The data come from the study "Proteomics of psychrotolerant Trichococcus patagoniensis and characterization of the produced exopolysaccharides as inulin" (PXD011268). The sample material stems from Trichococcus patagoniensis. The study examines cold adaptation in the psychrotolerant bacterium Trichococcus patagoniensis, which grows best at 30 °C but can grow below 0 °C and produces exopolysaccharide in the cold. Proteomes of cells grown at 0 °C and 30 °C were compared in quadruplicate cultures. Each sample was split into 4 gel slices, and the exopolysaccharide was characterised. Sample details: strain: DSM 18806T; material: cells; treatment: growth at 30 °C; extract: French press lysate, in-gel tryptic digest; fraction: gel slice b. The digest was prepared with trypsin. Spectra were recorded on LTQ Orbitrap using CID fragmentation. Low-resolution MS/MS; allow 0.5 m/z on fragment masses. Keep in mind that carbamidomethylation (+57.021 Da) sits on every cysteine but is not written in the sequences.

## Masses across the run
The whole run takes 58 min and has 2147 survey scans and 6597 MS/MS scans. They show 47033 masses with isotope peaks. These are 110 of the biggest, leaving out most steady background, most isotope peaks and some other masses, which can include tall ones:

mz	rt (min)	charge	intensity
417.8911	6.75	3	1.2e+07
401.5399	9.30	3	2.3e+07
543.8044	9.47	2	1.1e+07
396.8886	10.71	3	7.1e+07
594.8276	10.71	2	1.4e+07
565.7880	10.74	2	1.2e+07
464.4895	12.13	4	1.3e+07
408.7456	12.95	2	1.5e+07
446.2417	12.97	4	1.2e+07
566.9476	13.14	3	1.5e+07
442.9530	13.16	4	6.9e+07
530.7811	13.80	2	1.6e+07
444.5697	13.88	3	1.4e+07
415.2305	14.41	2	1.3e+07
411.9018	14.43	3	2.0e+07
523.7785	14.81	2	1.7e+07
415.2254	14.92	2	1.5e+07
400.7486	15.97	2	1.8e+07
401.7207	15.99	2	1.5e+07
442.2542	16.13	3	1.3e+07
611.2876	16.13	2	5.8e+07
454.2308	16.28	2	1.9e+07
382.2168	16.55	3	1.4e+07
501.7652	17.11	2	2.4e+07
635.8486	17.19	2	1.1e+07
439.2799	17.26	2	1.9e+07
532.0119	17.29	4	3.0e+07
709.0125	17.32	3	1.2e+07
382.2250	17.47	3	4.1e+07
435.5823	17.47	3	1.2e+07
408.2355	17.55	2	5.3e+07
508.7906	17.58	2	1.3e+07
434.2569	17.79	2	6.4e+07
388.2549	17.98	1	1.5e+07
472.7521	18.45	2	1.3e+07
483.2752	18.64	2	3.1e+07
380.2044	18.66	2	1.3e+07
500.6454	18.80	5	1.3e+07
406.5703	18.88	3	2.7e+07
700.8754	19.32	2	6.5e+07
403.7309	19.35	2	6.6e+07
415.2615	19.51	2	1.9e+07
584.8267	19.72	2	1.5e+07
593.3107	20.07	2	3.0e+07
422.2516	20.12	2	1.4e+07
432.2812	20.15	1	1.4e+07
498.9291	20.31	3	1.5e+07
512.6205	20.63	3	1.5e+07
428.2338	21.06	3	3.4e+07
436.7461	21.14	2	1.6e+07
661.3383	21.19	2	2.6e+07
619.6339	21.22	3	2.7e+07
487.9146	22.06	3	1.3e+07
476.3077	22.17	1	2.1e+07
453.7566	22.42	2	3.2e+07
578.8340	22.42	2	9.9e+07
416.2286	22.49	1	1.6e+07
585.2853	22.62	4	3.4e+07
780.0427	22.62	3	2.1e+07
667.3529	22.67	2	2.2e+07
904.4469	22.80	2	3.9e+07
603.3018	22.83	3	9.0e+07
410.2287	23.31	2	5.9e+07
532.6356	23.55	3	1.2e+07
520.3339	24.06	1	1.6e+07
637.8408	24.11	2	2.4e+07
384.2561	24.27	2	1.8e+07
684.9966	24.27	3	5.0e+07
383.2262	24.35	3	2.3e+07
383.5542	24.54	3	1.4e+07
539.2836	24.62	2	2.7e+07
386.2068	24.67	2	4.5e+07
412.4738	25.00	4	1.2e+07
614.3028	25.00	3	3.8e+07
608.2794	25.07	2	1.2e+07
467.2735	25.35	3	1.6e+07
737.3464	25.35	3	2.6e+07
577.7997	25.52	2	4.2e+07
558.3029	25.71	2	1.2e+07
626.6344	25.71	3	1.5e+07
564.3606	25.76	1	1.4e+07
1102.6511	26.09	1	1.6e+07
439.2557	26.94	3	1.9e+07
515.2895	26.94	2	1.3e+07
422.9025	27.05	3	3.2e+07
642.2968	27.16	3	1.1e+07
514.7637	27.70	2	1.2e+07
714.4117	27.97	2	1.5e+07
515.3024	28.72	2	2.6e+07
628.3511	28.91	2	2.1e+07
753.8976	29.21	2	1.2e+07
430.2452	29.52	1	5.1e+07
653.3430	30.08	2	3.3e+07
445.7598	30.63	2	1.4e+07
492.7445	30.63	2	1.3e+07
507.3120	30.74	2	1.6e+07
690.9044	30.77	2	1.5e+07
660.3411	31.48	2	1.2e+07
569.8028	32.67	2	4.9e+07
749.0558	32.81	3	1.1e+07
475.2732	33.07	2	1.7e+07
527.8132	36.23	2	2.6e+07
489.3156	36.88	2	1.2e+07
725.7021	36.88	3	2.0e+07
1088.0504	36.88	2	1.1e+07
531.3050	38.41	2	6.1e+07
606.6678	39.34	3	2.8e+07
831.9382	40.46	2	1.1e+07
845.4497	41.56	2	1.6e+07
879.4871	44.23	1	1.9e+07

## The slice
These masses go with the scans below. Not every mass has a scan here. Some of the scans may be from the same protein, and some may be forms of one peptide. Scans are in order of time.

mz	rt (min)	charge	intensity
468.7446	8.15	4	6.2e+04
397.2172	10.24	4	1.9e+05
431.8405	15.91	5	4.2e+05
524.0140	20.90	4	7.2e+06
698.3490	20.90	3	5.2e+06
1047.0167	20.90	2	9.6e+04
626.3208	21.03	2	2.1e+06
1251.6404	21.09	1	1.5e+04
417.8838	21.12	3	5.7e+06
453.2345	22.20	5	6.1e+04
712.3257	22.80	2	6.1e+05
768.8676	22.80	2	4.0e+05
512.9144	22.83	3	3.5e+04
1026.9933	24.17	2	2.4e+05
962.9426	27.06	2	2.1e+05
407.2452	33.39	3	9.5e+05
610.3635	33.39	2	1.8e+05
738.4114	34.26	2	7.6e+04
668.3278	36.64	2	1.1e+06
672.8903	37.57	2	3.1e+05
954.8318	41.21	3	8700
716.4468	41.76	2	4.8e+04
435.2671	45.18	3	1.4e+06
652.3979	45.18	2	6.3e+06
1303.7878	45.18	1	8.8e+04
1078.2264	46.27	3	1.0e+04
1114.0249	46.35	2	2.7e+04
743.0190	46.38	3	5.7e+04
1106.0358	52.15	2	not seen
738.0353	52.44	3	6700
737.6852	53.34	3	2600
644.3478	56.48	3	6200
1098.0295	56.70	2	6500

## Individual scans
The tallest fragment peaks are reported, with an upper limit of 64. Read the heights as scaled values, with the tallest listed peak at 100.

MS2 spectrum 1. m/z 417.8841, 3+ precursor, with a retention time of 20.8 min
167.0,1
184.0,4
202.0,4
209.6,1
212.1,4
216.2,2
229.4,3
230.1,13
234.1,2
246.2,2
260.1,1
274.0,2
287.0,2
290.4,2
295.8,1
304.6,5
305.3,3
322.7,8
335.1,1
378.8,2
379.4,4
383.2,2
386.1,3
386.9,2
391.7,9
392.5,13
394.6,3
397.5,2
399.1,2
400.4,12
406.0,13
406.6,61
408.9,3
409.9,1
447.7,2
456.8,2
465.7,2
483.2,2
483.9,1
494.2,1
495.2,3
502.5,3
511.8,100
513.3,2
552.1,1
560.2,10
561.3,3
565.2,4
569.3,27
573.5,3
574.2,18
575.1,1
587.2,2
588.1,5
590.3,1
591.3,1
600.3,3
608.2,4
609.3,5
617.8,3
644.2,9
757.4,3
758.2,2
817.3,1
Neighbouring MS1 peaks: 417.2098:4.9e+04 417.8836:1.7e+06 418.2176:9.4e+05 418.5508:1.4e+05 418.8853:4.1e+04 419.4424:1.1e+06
Ions assigned: 234.1 = y2 +SK, 644.2 = y6, 757.4 = y7 +L, 379.4 = y7++, 447.7 = y8++ +H, 511.8 = y10++ +GA, 569.3 = y11++ +D, 230.1 = b2 +ND, 495.2 = b5 +GAH, 608.2 = b6 +L, 304.6 = b6++, 400.4 = y4-H2O, 560.2 = y11-H2O++, 212.1 = b2-H2O, 202.0 = a2
Leading candidate: NDGAHLPELASK
Probability: 0.99
Alternative assignments: nothing close

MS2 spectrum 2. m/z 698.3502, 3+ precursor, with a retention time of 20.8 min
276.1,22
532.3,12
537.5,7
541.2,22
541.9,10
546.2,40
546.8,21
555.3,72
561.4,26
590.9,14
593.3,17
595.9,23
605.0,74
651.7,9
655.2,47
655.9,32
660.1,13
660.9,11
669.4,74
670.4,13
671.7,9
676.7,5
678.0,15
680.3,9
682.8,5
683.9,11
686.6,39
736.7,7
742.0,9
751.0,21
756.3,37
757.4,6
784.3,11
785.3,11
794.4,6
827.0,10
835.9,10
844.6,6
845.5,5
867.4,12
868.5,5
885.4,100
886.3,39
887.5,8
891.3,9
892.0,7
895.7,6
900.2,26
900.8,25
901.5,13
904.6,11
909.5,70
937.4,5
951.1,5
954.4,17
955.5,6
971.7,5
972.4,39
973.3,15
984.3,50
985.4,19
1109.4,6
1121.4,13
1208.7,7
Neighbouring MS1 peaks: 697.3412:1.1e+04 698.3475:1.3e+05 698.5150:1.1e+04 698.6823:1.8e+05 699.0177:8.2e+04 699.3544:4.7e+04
Ions assigned: 276.1 = y2 +TR, 593.3 = y5 +STE, 756.3 = y6 +Y, 885.4 = y7 +E, 984.3 = y8 +V, 1121.4 = y9 +H, 561.4 = y9++, 655.2 = y11++ +TS, 904.6 = y16++, 784.3 = b7, 972.4 = b9 +TS, 1109.4 = b10 +H, 555.3 = b10++, 669.4 = b12++ +VE, 751.0 = b13++ +Y, 794.4 = b14++ +S, 909.5 = b16++ +TE, 954.4 = b9-H2O, 742.0 = b13-H2O++, 835.9 = b15-H2O++, 951.1 = b17-H2O++, 595.9 = b11-H2O++ or y10-H2O++, 605.0 = b11++ or y10++, 900.8 = b16-NH3++ or b16-H2O++, 757.4 = y6 isotope, 886.3 = y7 isotope, 955.5 = b9-H2O isotope, 973.3 = b9 isotope, 985.4 = y8 isotope
Leading candidate: ERGITINTSHVEYSTETR
Probability: 0.99
Alternative assignments: nothing close

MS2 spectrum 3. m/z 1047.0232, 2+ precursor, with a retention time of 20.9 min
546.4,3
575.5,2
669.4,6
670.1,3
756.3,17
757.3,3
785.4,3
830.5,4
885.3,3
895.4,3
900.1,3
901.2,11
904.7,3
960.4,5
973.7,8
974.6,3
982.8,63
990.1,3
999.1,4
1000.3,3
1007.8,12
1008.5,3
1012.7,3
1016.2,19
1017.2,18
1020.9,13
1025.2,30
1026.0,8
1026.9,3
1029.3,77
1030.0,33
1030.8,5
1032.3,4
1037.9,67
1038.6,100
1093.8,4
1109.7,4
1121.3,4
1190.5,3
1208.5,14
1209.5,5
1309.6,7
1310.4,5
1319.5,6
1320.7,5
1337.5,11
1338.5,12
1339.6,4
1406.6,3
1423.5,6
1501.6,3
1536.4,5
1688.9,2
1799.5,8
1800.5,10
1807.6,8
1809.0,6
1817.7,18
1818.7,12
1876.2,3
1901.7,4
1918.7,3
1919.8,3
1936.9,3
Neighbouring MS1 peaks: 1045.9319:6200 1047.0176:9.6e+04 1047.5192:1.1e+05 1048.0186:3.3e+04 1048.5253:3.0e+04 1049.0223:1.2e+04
Ions assigned: 1423.5 = y12, 1807.6 = y16, 982.8 = y17++ +R, 670.1 = b6, 1337.5 = b12, 1688.9 = b15 +YST, 1817.7 = b16 +E, 1918.7 = b17 +T, 1406.6 = y12-NH3, 973.7 = y17-H2O++, 1319.5 = b12-H2O, 1901.7 = b17-NH3, 756.3 = y6 or a7, 1208.5 = y10 or b11, 1037.9 = precursor-H2O++, 1818.7 = b16 isotope, 1919.8 = b17 isotope
Leading candidate: ERGITINTSHVEYSTETR
Probability: 0.99
Alternative assignments: nothing close

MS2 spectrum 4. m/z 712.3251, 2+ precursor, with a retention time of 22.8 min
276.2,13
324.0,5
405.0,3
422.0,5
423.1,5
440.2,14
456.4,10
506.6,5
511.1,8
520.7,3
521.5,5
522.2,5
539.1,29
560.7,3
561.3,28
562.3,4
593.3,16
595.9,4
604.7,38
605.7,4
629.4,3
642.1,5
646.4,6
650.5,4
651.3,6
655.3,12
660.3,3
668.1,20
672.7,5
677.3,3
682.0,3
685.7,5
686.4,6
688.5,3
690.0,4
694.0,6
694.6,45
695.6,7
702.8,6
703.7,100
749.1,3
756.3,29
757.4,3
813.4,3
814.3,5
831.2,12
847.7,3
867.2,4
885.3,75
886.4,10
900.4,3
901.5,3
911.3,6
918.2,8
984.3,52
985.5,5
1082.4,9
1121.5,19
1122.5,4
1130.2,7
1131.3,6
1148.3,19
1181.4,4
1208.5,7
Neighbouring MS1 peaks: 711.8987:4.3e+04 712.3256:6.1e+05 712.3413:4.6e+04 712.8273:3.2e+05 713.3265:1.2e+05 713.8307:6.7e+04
Against scan 2, the neutral mass is about 669.39 Da lighter. Shared peaks include that scan's y2, y5, y6, y7, y8, y9, y9++ and y11++. Moved by the same mass: scan 2's b10 to 440.2 (b4 here).
Ions assigned: 276.2 = y2 +TR, 405.0 = y3 +E, 593.3 = y5 +ST, 756.3 = y6 +Y, 885.3 = y7 +E, 984.3 = y8 +V, 1121.5 = y9 +H, 561.3 = y9++, 1208.5 = y10 +S, 604.7 = y10++, 655.3 = y11++ +T, 440.2 = b4, 539.1 = b5 +V, 668.1 = b6 +E, 831.2 = b7 +Y, 918.2 = b8 +S, 1148.3 = b10 +TE, 867.2 = y7-H2O, 422.0 = b4-H2O, 423.1 = b4-NH3, 522.2 = b5-NH3, 814.3 = b7-NH3, 900.4 = b8-H2O, 511.1 = a5, 703.7 = precursor-H2O++, 757.4 = y6 isotope, 886.4 = y7 isotope, 985.5 = y8 isotope, 1122.5 = y9 isotope
Leading candidate: NTSHVEYSTETR
Probability: 0.99
Alternative assignments: nothing close

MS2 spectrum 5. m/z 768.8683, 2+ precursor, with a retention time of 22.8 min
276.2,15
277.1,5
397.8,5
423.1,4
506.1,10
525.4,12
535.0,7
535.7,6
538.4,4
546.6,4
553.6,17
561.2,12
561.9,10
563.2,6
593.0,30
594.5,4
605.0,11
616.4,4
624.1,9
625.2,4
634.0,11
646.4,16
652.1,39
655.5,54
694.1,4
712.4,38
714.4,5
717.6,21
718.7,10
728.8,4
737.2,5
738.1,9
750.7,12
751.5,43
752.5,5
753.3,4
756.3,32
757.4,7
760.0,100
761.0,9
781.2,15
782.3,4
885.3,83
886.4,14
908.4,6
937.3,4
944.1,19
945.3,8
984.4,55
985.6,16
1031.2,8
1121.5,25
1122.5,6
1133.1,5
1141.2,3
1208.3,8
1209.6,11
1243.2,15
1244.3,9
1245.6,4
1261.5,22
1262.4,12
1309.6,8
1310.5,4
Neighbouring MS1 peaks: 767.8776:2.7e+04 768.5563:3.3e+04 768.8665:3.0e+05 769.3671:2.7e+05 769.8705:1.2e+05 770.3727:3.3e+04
Against scan 4, this peptide measures about 113.09 Da heavier. The two peak together, so the shorter may have broken off the longer in the ion source. The peaks in common include that scan's y6, y7, y8, y9, y9++, y10, y10++ and y11++. Moved by the same mass: scan 4's b5 to 652.1 (b6 here), b6 to 781.2 (b7 here), b7 to 944.1 (b8 here), b8 to 1031.2 (b9 here), b10 to 1261.5 (b11 here).
Ions assigned: 276.2 = y2 +TR, 506.1 = y4 +TE, 593.0 = y5 +S, 756.3 = y6 +Y, 885.3 = y7 +E, 984.4 = y8 +V, 1121.5 = y9 +H, 561.2 = y9++, 1208.3 = y10 +S, 605.0 = y10++, 1309.6 = y11 +T, 655.5 = y11++, 712.4 = y12++ +N, 652.1 = b6, 781.2 = b7 +E, 944.1 = b8 +Y, 1031.2 = b9 +S, 1261.5 = b11 +TE, 646.4 = y11-H2O++, 535.0 = b5-H2O, 760.0 = precursor-H2O++, 757.4 = y6 isotope, 782.3 = b7 isotope, 886.4 = y7 isotope, 945.3 = b8 isotope, 1122.5 = y9 isotope, 1262.4 = b11 isotope, 1310.5 = y11 isotope
Leading candidate: INTSHVEYSTETR
Probability: 0.99
Alternative assignments: nothing close

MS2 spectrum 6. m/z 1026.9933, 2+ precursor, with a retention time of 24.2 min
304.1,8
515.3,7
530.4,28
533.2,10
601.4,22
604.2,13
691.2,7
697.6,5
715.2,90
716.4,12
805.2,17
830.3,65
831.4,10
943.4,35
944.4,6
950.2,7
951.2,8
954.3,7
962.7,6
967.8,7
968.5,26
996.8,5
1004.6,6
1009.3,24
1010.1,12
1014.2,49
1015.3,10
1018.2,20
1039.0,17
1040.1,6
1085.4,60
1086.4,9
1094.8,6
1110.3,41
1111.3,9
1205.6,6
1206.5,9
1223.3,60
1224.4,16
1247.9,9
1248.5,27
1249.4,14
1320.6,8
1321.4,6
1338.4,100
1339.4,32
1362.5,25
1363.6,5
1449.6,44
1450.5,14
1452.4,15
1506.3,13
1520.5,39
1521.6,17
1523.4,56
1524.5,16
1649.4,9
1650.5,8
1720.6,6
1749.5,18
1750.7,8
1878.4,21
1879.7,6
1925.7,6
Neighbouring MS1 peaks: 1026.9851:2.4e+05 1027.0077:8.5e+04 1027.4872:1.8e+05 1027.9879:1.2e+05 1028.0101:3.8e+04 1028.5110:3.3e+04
Ions assigned: 304.1 = y2 +ER, 601.4 = y5 +APE, 715.2 = y6 +N, 830.3 = y7 +D, 943.4 = y8 +I, 1014.2 = y9 +A, 1085.4 = y10 +A, 1248.5 = y11 +Y, 1362.5 = y12 +N, 1449.6 = y13 +S, 1520.5 = y14 +A, 1649.4 = y15 +E, 1720.6 = y16 +A, 962.7 = y18++ +GF, 533.2 = b5, 604.2 = b6 +A, 691.2 = b7 +S, 805.2 = b8 +N, 968.5 = b9 +Y, 1110.3 = b11 +AA, 1223.3 = b12 +I, 1338.4 = b13 +D, 1452.4 = b14 +N, 1523.4 = b15 +A, 1749.5 = b17 +PE, 515.3 = b5-H2O, 950.2 = b9-H2O, 951.2 = b9-NH3, 1205.6 = b12-H2O, 1206.5 = b12-NH3, 1320.6 = b13-H2O, 716.4 = y6 isotope, 831.4 = y7 isotope, 944.4 = y8 isotope, 1015.3 = y9 isotope, 1086.4 = y10 isotope, 1111.3 = b11 isotope, 1224.4 = b12 isotope, 1249.4 = y11 isotope, 1339.4 = b13 isotope, 1363.6 = y12 isotope, 1450.5 = y13 isotope, 1521.6 = y14 isotope, 1524.5 = b15 isotope, 1650.5 = y15 isotope
Leading candidate: KGFAEASNYAAIDNAPEER
Probability: 0.99
Alternative assignments: nothing close

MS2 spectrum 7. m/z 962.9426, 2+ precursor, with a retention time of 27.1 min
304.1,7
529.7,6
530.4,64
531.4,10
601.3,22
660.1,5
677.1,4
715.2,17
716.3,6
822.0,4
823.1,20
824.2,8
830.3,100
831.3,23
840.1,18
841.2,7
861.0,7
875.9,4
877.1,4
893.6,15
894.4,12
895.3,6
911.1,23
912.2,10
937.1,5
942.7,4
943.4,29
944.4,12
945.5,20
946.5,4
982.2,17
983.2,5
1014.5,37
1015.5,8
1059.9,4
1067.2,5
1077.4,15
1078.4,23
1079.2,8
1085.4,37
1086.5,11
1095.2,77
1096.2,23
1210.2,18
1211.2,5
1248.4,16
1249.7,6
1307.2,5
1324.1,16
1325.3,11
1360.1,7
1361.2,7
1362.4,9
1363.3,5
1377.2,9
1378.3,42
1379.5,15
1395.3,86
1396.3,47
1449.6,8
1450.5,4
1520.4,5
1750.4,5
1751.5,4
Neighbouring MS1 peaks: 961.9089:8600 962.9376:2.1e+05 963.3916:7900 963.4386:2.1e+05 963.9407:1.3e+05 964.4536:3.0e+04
Relative to scan 6, this peptide measures about 128.10 Da lighter. Shared peaks include that scan's y7, y8, y9, y10, y11, y12, y13 and y14. Moved by the same mass: that scan's b8 to 677.1 (b7 here), b9 to 840.1 (b8 here), b11 to 982.2 (b10 here), b12 to 1095.2 (b11 here), b13 to 1210.2 (b12 here).
Ions assigned: 304.1 = y2 +ER, 530.4 = y4 +PE, 601.3 = y5 +A, 715.2 = y6 +N, 830.3 = y7 +D, 943.4 = y8 +I, 1014.5 = y9 +A, 1085.4 = y10 +A, 1248.4 = y11 +Y, 1362.4 = y12 +N, 1449.6 = y13 +S, 1520.4 = y14 +A, 861.0 = y16++ +AE, 677.1 = b7, 840.1 = b8 +Y, 911.1 = b9 +A, 982.2 = b10 +A, 1095.2 = b11 +I, 1210.2 = b12 +D, 1395.3 = b14 +NA, 1750.4 = b17 +PEE, 660.1 = b7-NH3, 822.0 = b8-H2O, 823.1 = b8-NH3, 1077.4 = b11-H2O, 1078.4 = b11-NH3, 1307.2 = b13-NH3, 531.4 = y4 isotope, 716.3 = y6 isotope, 824.2 = b8-NH3 isotope, 831.3 = y7 isotope, 841.2 = b8 isotope, 912.2 = b9 isotope, 944.4 = y8 isotope, 983.2 = b10 isotope, 1015.5 = y9 isotope, 1086.5 = y10 isotope, 1096.2 = b11 isotope, 1211.2 = b12 isotope, 1363.3 = y12 isotope, 1396.3 = b14 isotope, 1450.5 = y13 isotope, 1751.5 = b17 isotope
Leading candidate: GFAEASNYAAIDNAPEER
Probability: 0.99
Alternative assignments: nothing close

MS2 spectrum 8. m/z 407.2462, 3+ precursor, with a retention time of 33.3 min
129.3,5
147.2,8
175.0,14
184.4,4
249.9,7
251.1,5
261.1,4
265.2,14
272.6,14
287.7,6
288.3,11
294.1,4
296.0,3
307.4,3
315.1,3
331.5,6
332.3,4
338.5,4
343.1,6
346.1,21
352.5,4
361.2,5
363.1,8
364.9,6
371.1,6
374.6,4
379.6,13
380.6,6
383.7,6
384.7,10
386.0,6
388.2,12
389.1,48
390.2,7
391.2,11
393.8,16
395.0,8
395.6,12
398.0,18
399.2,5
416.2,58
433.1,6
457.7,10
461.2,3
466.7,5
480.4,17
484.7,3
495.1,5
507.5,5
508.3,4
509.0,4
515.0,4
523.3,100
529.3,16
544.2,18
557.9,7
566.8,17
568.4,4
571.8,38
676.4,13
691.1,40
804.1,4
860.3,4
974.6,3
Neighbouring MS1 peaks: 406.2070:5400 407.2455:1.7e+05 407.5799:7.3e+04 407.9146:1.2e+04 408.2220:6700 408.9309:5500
Ions assigned: 288.3 = y2 +LR, 416.2 = y3 +Q, 529.3 = y4 +L, 265.2 = y4++, 676.4 = y5 +F, 860.3 = y7 +IA, 566.8 = y10++ +SGK, 544.2 = b6, 272.6 = b6++, 691.1 = b7 +F, 346.1 = b7++, 466.7 = b9++ +LQ, 343.1 = b4-NH3, 393.8 = b8-H2O++, 457.7 = b9-H2O++, 175.0 = y1 or b2, 523.3 = y9++ or b10++
Leading candidate: SSGKIAFLQLR
Probability: 0.99
Alternative assignments: nothing close

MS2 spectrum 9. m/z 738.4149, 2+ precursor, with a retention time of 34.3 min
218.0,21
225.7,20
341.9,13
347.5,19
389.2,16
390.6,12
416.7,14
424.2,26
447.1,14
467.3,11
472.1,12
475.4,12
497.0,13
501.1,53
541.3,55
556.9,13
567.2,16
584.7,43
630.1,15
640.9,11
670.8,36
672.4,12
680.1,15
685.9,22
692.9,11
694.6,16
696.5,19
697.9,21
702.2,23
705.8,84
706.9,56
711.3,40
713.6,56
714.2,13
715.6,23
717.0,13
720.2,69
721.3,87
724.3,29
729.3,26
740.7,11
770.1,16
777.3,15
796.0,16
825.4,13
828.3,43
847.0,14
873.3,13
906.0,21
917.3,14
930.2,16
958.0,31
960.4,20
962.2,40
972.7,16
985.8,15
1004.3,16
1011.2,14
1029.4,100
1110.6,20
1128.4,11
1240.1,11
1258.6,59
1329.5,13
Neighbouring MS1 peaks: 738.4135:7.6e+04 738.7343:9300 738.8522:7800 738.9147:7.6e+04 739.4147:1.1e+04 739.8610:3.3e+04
Ions assigned: 218.0 = y2 +AK, 541.3 = y5 +PLI, 828.3 = y8 +TGE, 1029.4 = y11 +GGS, 1128.4 = y12 +V, 447.1 = b4, 1258.6 = b13, 1329.5 = b14 +A, 917.3 = b10-H2O, 729.3 = precursor-H2O++
Leading candidate: LSFVGGSTGEPLIAK
Probability: 0.99
Alternative assignments: nothing close

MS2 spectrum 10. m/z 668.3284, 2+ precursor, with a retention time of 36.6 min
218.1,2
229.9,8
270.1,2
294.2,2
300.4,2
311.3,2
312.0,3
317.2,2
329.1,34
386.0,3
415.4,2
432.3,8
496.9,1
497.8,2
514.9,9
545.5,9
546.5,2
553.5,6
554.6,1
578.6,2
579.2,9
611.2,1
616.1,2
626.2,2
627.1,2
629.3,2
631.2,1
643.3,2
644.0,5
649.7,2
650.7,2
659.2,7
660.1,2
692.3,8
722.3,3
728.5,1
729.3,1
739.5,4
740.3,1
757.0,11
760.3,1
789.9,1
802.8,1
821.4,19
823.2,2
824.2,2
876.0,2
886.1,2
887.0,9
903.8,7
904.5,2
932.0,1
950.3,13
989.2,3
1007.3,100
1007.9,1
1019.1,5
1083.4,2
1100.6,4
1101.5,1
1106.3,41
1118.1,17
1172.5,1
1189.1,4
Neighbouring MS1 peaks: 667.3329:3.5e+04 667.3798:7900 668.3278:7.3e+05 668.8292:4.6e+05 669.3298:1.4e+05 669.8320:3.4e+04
Ions assigned: 218.1 = y2 +AK, 432.3 = y4 +DV, 579.2 = y5 +F, 692.3 = y6 +L, 821.4 = y7 +E, 950.3 = y8 +E, 1007.3 = y9 +G, 1106.3 = y10 +V, 553.5 = y10++, 229.9 = b2 +ND, 329.1 = b3 +V, 386.0 = b4 +G, 514.9 = b5 +E, 644.0 = b6 +E, 757.0 = b7 +L, 904.5 = b8 +F, 1019.1 = b9 +D, 1118.1 = b10 +V, 989.2 = y9-H2O, 312.0 = b3-NH3, 886.1 = b8-H2O, 887.0 = b8-NH3, 659.2 = precursor-H2O++
Leading candidate: NDVGEELFDVAK
Probability: 0.99
Alternative assignments: nothing close

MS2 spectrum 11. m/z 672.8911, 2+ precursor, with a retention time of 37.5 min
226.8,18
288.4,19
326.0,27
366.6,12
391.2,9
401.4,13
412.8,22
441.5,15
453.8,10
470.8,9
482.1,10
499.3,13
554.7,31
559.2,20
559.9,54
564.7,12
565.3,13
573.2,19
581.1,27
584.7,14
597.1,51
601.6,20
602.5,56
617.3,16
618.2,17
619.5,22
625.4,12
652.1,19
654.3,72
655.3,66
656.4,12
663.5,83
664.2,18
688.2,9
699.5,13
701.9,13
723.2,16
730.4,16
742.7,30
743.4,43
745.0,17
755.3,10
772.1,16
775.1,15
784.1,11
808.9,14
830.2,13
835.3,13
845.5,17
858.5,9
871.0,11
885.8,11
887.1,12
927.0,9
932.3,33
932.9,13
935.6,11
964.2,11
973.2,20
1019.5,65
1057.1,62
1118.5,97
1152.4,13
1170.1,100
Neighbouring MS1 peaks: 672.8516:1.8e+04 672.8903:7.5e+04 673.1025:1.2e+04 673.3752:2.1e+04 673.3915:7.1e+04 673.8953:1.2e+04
Ions assigned: 401.4 = y3 +ILR, 602.5 = y5 +SN, 932.3 = y8 +CVA, 1019.5 = y9 +S, 1118.5 = y10 +V, 559.9 = y10++, 326.0 = b3 +IIV, 573.2 = b5 +SC, 743.4 = b7 +VA, 830.2 = b8 +S, 755.3 = y7-NH3, 654.3 = b6-H2O, 663.5 = precursor-H2O++
Leading candidate: IIVSCVASNILR
Probability: 0.99
Alternative assignments: nothing close

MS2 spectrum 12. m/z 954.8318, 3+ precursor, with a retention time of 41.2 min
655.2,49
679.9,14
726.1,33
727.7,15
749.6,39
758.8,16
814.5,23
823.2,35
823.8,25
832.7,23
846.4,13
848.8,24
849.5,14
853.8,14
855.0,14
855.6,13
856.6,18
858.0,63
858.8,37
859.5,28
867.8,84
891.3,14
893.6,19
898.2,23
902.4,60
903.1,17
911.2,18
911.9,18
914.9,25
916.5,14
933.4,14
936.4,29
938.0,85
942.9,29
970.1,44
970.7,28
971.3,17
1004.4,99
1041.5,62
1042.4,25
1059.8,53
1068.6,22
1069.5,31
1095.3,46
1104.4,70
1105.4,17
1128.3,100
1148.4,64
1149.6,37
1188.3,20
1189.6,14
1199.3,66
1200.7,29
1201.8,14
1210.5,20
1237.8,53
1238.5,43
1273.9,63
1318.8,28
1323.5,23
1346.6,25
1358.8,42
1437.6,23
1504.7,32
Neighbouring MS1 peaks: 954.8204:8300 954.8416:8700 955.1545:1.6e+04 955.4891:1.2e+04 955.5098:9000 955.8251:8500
Ions assigned: 655.2 = y7, 726.1 = y8 +A, 1041.5 = y11 +ADE, 1128.3 = y12 +S, 1199.3 = y13 +A, 1346.6 = y14 +F, 1504.7 = y16 +GT, 858.0 = y18++ +PI, 914.9 = y19++ +L, 1210.5 = y24++, 1318.8 = y26++ +SE, 898.2 = b8, 1148.4 = b10 +HL, 679.9 = b12++ +PI, 758.8 = b14++ +GT, 832.7 = b15++ +F, 867.8 = b16++ +A, 911.2 = b17++ +S, 1004.4 = b19++ +AD, 1104.4 = b21++ +EA, 1188.3 = b23++ +PA, 1237.8 = b24++ +V, 1273.9 = b25++ +A, 1323.5 = b26++ +V, 1358.8 = b27++ +A, 1042.4 = y11 isotope
Leading candidate: PESELLNDHLPIGTFASADEAPAVAVAK
Probability: 0.99
Alternative assignments: nothing close

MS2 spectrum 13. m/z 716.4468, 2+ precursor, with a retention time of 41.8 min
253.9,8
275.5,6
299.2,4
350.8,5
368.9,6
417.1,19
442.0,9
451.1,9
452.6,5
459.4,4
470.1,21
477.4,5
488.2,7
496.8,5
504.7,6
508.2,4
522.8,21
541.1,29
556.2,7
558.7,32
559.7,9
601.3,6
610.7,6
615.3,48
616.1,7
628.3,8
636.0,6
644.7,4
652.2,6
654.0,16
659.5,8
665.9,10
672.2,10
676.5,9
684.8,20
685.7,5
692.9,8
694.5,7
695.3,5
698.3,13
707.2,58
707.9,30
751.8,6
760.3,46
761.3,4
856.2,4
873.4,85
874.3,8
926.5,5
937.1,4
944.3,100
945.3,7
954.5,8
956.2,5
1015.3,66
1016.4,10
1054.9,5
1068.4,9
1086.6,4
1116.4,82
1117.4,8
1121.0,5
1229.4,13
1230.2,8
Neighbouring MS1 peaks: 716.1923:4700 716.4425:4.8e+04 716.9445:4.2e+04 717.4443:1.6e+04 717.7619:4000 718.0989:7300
Ions assigned: 659.5 = y6, 760.3 = y7 +T, 873.4 = y8 +I, 944.3 = y9 +A, 1015.3 = y10 +A, 508.2 = y10++, 1116.4 = y11 +T, 558.7 = y11++, 1229.4 = y12 +L, 615.3 = y12++, 665.9 = y13++ +T, 417.1 = b4, 488.2 = b5 +A, 672.2 = b7 +AI, 1086.6 = b11, 442.0 = y4-NH3, 926.5 = y9-H2O, 470.1 = b5-H2O, 541.1 = b6-H2O, 1068.4 = b11-H2O, 707.2 = precursor-H2O++, 761.3 = y7 isotope, 945.3 = y9 isotope, 1016.4 = y10 isotope, 1117.4 = y11 isotope, 1230.2 = y12 isotope
Leading candidate: TTLTAAITTVLAKK
Probability: 0.99
Alternative assignments: nothing close

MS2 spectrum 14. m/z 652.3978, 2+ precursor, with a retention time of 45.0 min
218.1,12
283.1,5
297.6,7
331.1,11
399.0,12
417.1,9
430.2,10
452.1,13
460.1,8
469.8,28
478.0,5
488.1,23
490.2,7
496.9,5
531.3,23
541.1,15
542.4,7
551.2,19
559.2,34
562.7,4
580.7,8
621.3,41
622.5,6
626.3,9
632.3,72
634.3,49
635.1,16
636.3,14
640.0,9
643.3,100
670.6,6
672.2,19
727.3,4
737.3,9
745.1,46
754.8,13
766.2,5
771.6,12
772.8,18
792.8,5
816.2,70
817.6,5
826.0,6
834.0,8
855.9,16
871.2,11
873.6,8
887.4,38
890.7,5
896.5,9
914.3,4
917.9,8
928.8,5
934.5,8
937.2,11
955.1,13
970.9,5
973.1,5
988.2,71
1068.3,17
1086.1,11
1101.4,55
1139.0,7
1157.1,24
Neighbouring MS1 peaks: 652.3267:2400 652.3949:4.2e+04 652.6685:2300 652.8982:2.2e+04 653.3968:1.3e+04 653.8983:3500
Relative to scan 13, this peptide measures about 128.10 Da lighter. Recurring here: that scan's b4, b5 and b7. Moved by the same mass: that scan's y6 to 531.3 (y5 here), y7 to 632.3 (y6 here), y8 to 745.1 (y7 here), y9 to 816.2 (y8 here), y10 to 887.4 (y9 here).
Ions assigned: 218.1 = y2 +AK, 331.1 = y3 +L, 430.2 = y4 +V, 531.3 = y5 +T, 632.3 = y6 +T, 745.1 = y7 +I, 816.2 = y8 +A, 887.4 = y9 +A, 988.2 = y10 +T, 1101.4 = y11 +L, 551.2 = y11++, 417.1 = b4, 488.1 = b5 +A, 559.2 = b6 +A, 672.2 = b7 +I, 727.3 = y7-H2O, 399.0 = b4-H2O, 541.1 = b6-H2O, 460.1 = a5, 643.3 = precursor-H2O++
Leading candidate: TTLTAAITTVLAK
Probability: 0.99
Alternative assignments: nothing close

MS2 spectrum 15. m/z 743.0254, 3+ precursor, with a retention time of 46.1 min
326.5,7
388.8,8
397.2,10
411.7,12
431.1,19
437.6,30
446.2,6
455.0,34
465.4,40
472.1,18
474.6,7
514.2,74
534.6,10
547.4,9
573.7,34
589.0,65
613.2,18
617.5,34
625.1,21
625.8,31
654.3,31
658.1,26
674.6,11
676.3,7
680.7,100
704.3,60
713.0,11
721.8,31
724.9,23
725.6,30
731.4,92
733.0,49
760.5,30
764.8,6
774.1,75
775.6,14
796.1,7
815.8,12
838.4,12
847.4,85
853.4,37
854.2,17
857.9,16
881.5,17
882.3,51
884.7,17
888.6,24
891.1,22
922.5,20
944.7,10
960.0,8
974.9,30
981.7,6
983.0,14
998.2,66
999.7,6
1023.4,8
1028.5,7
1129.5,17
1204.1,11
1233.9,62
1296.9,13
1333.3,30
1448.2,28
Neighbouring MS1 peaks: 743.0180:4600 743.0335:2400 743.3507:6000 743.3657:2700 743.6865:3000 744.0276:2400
Ions assigned: 446.2 = y4, 680.7 = y6 +FS, 1023.4 = y9 +EDV, 1233.9 = y11 +PI, 617.5 = y11++, 764.8 = y13++ +M(+15.99)M(+15.99), 847.4 = b7, 724.9 = b12++, 998.2 = b17++
Leading candidate: (-17.03)-QTDKPFM(+15.99)M(+15.99)PIEDVFSITGR
Probability: 0.95
Alternative assignments: nothing close

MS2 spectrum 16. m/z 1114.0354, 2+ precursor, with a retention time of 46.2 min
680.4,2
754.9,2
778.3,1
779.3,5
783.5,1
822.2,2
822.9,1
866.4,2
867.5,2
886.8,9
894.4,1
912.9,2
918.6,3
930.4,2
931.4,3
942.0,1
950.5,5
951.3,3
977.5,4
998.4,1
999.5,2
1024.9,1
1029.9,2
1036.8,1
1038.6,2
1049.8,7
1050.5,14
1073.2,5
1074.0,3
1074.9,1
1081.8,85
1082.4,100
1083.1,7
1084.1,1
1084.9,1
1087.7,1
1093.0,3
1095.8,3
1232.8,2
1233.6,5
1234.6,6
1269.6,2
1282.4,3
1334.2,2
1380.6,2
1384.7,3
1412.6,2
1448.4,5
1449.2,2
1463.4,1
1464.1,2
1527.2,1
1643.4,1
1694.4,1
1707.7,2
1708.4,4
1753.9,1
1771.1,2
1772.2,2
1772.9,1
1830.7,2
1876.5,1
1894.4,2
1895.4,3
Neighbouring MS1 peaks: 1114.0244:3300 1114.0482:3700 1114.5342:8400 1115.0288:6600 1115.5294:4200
Ions assigned: 779.3 = y7, 1233.6 = y11, 1380.6 = y12 +M(+15.99), 886.8 = y15++ +PFM(+15.99), 950.5 = y16++ +K, 1448.4 = b12, 1050.5 = y18-NH3++, 1449.2 = b12 isotope
Leading candidate: (-17.03)-QTDKPFM(+15.99)M(+15.99)PIEDVFSITGR
Probability: 0.90
Alternative assignments: nothing close

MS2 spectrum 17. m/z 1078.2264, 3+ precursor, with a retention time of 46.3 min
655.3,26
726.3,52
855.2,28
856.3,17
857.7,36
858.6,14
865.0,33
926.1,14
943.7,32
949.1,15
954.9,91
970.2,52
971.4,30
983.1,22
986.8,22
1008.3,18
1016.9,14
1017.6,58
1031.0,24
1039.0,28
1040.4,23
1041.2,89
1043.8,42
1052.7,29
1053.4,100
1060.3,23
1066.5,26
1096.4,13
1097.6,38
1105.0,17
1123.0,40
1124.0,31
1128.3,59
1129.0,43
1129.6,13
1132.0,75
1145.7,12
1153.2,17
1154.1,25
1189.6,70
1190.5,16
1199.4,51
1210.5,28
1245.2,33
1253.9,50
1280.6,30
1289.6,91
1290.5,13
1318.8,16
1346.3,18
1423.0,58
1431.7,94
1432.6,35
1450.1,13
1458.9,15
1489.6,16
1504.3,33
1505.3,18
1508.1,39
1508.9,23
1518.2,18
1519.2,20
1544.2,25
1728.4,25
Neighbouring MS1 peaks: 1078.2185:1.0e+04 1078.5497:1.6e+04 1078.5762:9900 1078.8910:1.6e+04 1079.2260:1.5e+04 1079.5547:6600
Compared with scan 12, the neutral mass is about 370.18 Da heavier. The peaks in common include scan 12's y11, y12, y13, y14, y16, y18++, y24++ and y26++. Moved by the same mass, divided by the ion's charge: scan 12's b12++ to 865.0 (b16++ here), b14++ to 943.7 (b18++ here), b15++ to 1017.6 (b19++ here), b17++ to 1096.4 (b21++ here), b19++ to 1189.6 (b23++ here).
Ions assigned: 655.3 = y7, 726.3 = y8 +A, 855.2 = y9 +E, 970.2 = y10 +D, 1041.2 = y11 +A, 1128.3 = y12 +S, 1199.4 = y13 +A, 1346.3 = y14 +F, 1504.3 = y16 +GT, 857.7 = y18++ +PI, 983.1 = y20++ +HL, 1040.4 = y21++ +D, 1097.6 = y22++ +N, 1154.1 = y23++ +L, 1210.5 = y24++ +L, 1318.8 = y26++ +SE, 1431.7 = y28++ +PE, 954.9 = y28+++, 1489.6 = y29++ +D, 926.1 = b9, 1153.2 = b11 +LN, 865.0 = b16++, 943.7 = b18++ +GT, 1017.6 = b19++ +F, 1053.4 = b20++ +A, 1096.4 = b21++ +S, 1132.0 = b22++ +A, 1189.6 = b23++ +D, 1253.9 = b24++ +E, 1289.6 = b25++ +A, 1423.0 = b28++ +PAV, 1458.9 = b29++ +A, 1508.1 = b30++ +V, 1008.3 = b19-H2O++, 856.3 = y9 isotope, 1505.3 = y16 isotope
Leading candidate: AALDPESELLNDHLPIGTFASADEAPAVAVAK
Probability: 0.99
Alternative assignments: nothing close

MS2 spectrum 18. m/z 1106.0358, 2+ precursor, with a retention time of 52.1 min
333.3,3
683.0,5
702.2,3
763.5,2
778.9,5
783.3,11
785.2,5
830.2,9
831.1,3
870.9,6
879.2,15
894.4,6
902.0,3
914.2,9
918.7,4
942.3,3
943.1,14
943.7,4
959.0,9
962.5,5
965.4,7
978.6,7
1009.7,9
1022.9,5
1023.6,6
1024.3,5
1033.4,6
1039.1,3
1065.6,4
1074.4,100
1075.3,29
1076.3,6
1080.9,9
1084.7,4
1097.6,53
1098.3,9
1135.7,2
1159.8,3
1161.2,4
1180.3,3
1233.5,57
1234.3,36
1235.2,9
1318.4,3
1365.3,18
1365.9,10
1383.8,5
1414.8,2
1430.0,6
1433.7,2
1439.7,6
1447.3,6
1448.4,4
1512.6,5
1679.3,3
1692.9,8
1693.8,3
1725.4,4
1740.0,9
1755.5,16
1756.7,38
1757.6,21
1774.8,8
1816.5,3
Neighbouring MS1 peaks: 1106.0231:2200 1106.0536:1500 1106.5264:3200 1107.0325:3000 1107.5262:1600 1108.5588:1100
Ions assigned: 333.3 = y3 +TGR, 894.4 = y8, 1233.5 = y11 +PIE, 830.2 = y14++ +FMM(+15.99), 1755.5 = y15 +P, 942.3 = y16++ +K, 683.0 = b6-NH3
Leading candidate: (-17.03)-QTDKPFMM(+15.99)PIEDVFSITGR
Probability: 0.60
Alternative assignments: (-17.03)-QTDKPFM(+15.99)MPIEDVFSITGR - 0.35

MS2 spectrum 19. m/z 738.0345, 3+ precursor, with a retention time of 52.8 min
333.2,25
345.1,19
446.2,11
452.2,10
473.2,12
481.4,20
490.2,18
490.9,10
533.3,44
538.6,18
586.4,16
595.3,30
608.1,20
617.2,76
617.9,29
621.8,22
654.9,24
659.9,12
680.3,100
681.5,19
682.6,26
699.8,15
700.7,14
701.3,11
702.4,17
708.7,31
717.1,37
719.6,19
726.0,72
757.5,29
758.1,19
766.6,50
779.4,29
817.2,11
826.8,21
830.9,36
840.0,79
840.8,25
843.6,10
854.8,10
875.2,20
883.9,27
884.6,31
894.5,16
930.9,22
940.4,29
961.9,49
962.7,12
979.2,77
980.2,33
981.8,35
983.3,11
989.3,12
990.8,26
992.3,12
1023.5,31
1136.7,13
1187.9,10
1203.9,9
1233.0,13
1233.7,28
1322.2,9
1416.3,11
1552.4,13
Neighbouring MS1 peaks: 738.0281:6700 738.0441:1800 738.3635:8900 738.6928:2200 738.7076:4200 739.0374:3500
Relative to scan 15, the neutral mass is about 14.97 Da lighter. The peaks in common include that scan's y4, y6, y9, y11 and y11++. Moved by the same mass, divided by the ion's charge: scan 15's b17++ to 990.8.
Ions assigned: 333.2 = y3 +TGR, 446.2 = y4 +I, 533.3 = y5 +S, 680.3 = y6 +F, 779.4 = y7 +V, 894.5 = y8 +D, 1023.5 = y9 +E, 1136.7 = y10 +I, 1233.7 = y11 +P, 617.2 = y11++, 682.6 = y12++ +M, 992.3 = y17++, 345.1 = b3 +QTD, 473.2 = b4 +K, 979.2 = b8, 490.2 = b8++, 538.6 = b9++ +P, 595.3 = b10++ +I, 659.9 = b11++ +E, 766.6 = b13++ +DV, 883.9 = b15++ +FS, 940.4 = b16++ +I, 990.8 = b17++ +T, 586.4 = b10-H2O++, 717.1 = b12++ or b6, 681.5 = y6 isotope, 980.2 = b8 isotope
Leading candidate: QTDKPFMMPIEDVFSITGR
Probability: 0.99
Alternative assignments: nothing close

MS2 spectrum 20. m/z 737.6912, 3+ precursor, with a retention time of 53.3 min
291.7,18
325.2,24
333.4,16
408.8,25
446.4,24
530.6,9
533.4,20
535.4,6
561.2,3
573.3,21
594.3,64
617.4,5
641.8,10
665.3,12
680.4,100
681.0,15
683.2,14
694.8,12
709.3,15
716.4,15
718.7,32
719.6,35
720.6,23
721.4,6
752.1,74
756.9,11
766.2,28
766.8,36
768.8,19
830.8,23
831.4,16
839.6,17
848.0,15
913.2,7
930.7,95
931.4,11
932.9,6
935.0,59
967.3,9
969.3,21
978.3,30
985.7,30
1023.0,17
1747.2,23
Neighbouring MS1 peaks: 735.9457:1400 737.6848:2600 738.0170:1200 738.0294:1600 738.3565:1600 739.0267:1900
Against scan 15, the neutral mass is about 16.00 Da lighter. The peaks in common include scan 15's y4, y6 and y11++. Shifted by that mass: that scan's b7 to 831.4.
Ions assigned: 333.4 = y3 +TGR, 446.4 = y4 +I, 533.4 = y5 +S, 680.4 = y6 +F, 617.4 = y11++, 831.4 = b7, 978.3 = b8 +M(+15.99), 766.8 = b13++, 535.4 = b5-H2O, 830.8 = b14-H2O++
Leading candidate: (-17.03)-QTDKPFMM(+15.99)PIEDVFSITGR
Probability: 0.80
Alternative assignments: (-17.03)-QTDKPFM(+15.99)MPIEDVFSITGR - 0.10

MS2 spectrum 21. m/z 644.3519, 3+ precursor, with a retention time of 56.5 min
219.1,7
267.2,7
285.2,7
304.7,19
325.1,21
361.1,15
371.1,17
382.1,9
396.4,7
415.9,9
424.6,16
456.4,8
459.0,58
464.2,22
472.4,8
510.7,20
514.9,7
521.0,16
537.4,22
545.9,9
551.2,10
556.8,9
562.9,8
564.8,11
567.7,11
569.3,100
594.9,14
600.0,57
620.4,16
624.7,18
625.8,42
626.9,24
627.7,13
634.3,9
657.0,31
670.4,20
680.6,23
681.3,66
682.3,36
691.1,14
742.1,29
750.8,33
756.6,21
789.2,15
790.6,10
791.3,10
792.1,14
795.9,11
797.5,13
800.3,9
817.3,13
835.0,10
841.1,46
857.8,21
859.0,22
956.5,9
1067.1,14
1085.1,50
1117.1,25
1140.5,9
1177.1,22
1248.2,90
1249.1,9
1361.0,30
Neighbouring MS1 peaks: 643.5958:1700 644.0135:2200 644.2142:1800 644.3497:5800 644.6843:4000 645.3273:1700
Ions assigned: 371.1 = y3 +PVR, 569.3 = y5 +PT, 285.2 = y5++, 594.9 = y10++, 600.0 = b5, 742.1 = b7 +AA, 841.1 = b8 +V, 1085.1 = b10 +DE, 1248.2 = b11 +Y, 624.7 = b11++, 681.3 = b12++ +I, 1249.1 = b11 isotope
Leading candidate: ILELMAAVDEYIPTPVR picked at isotope +1
Probability: 0.99
Alternative assignments: nothing close

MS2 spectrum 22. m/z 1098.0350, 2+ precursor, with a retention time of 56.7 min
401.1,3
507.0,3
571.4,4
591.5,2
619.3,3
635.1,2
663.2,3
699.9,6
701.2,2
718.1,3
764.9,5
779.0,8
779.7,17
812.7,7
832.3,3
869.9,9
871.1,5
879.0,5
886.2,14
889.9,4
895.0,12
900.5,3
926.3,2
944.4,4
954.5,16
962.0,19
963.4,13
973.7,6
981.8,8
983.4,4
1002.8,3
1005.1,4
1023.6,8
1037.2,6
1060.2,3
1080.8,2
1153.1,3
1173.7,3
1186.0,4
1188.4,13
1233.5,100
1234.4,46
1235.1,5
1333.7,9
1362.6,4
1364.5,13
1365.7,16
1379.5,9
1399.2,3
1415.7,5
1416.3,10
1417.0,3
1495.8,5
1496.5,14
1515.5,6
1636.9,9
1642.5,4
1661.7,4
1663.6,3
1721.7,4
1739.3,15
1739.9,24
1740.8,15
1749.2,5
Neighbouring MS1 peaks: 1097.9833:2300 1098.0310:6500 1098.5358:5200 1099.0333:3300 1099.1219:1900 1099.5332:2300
Compared with scan 19, the neutral mass is about 17.03 Da lighter. The peaks in common include scan 19's y9 and y11. Moved by the same mass: scan 19's b8 to 962.0.
Ions assigned: 1023.6 = y9, 1233.5 = y11 +PI, 1364.5 = y12 +M, 1642.5 = y14 +FM, 1739.9 = y15 +P, 962.0 = b8, 1416.3 = b12, 1515.5 = b13 +V, 663.2 = y6-NH3, 1234.4 = y11 isotope, 1740.8 = y15 isotope
Leading candidate: (-17.03)-QTDKPFMMPIEDVFSITGR
Probability: 0.99
Alternative assignments: nothing close

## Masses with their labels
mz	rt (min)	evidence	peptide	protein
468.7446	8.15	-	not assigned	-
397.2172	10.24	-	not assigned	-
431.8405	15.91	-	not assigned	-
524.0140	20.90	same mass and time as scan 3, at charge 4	ERGITINTSHVEYSTETR	tuf
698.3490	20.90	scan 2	ERGITINTSHVEYSTETR	tuf
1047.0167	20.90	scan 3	ERGITINTSHVEYSTETR	tuf
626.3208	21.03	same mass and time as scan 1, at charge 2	NDGAHLPELASK	Carbon starvation protein CstA (A0A2T5I9I1)
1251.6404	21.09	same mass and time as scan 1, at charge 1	NDGAHLPELASK	Carbon starvation protein CstA (A0A2T5I9I1)
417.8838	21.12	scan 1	NDGAHLPELASK	Carbon starvation protein CstA (A0A2T5I9I1)
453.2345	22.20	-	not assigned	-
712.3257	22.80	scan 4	NTSHVEYSTETR	tuf
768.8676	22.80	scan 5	INTSHVEYSTETR	tuf
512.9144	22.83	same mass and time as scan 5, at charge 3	INTSHVEYSTETR	tuf
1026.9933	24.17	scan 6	KGFAEASNYAAIDNAPEER	tuf
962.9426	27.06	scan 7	GFAEASNYAAIDNAPEER	tuf
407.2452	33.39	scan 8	SSGKIAFLQLR	asnS
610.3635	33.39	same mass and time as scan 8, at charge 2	SSGKIAFLQLR	asnS
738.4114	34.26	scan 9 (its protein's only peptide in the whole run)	LSFVGGSTGEPLIAK	D-methionine transport system ATP-binding protein (A0A2T5IF30) (rests on one peptide)
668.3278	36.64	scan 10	NDVGEELFDVAK	asnS
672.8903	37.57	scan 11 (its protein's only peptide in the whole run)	IIVSCVASNILR	rnj (rests on one peptide)
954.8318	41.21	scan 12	PESELLNDHLPIGTFASADEAPAVAVAK	Carbon starvation protein CstA (A0A2T5I9I1)
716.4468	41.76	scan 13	TTLTAAITTVLAKK	tuf
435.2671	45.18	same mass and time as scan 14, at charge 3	TTLTAAITTVLAK	tuf
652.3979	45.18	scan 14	TTLTAAITTVLAK	tuf
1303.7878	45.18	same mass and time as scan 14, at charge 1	TTLTAAITTVLAK	tuf
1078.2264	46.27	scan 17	AALDPESELLNDHLPIGTFASADEAPAVAVAK	Carbon starvation protein CstA (A0A2T5I9I1)
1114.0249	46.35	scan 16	(-17.03)-QTDKPFM(+15.99)M(+15.99)PIEDVFSITGR	tuf
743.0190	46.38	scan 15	(-17.03)-QTDKPFM(+15.99)M(+15.99)PIEDVFSITGR	tuf
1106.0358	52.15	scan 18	(-17.03)-QTDKPFMM(+15.99)PIEDVFSITGR (site uncertain)	tuf
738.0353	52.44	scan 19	QTDKPFMMPIEDVFSITGR	tuf
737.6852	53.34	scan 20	(-17.03)-QTDKPFMM(+15.99)PIEDVFSITGR (site uncertain)	tuf
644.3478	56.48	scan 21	ILELMAAVDEYIPTPVR picked at isotope +1	tuf
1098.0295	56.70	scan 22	(-17.03)-QTDKPFMMPIEDVFSITGR	tuf

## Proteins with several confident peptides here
- Scans 1, 12 and 17: 3 peptides of Carbon starvation protein CstA (C8U37_12813, A0A2T5I9I1). These scans cover residues 106-117 and 470-501 of its 501 residues.
- Scans 2, 3, 4, 5, 6, 7, 13, 14, 15, 16, 18, 19, 20, 21 and 22: 9 peptides of Elongation factor Tu (tuf, A0A2T5IP87). These scans cover residues 26-75 and 189-224 of its 395 residues.
- Scans 8 and 10: 2 peptides of Asparagine--tRNA ligase (asnS, A0A2T5ILL7). These scans cover residues 23-33 and 46-57 of its 427 residues.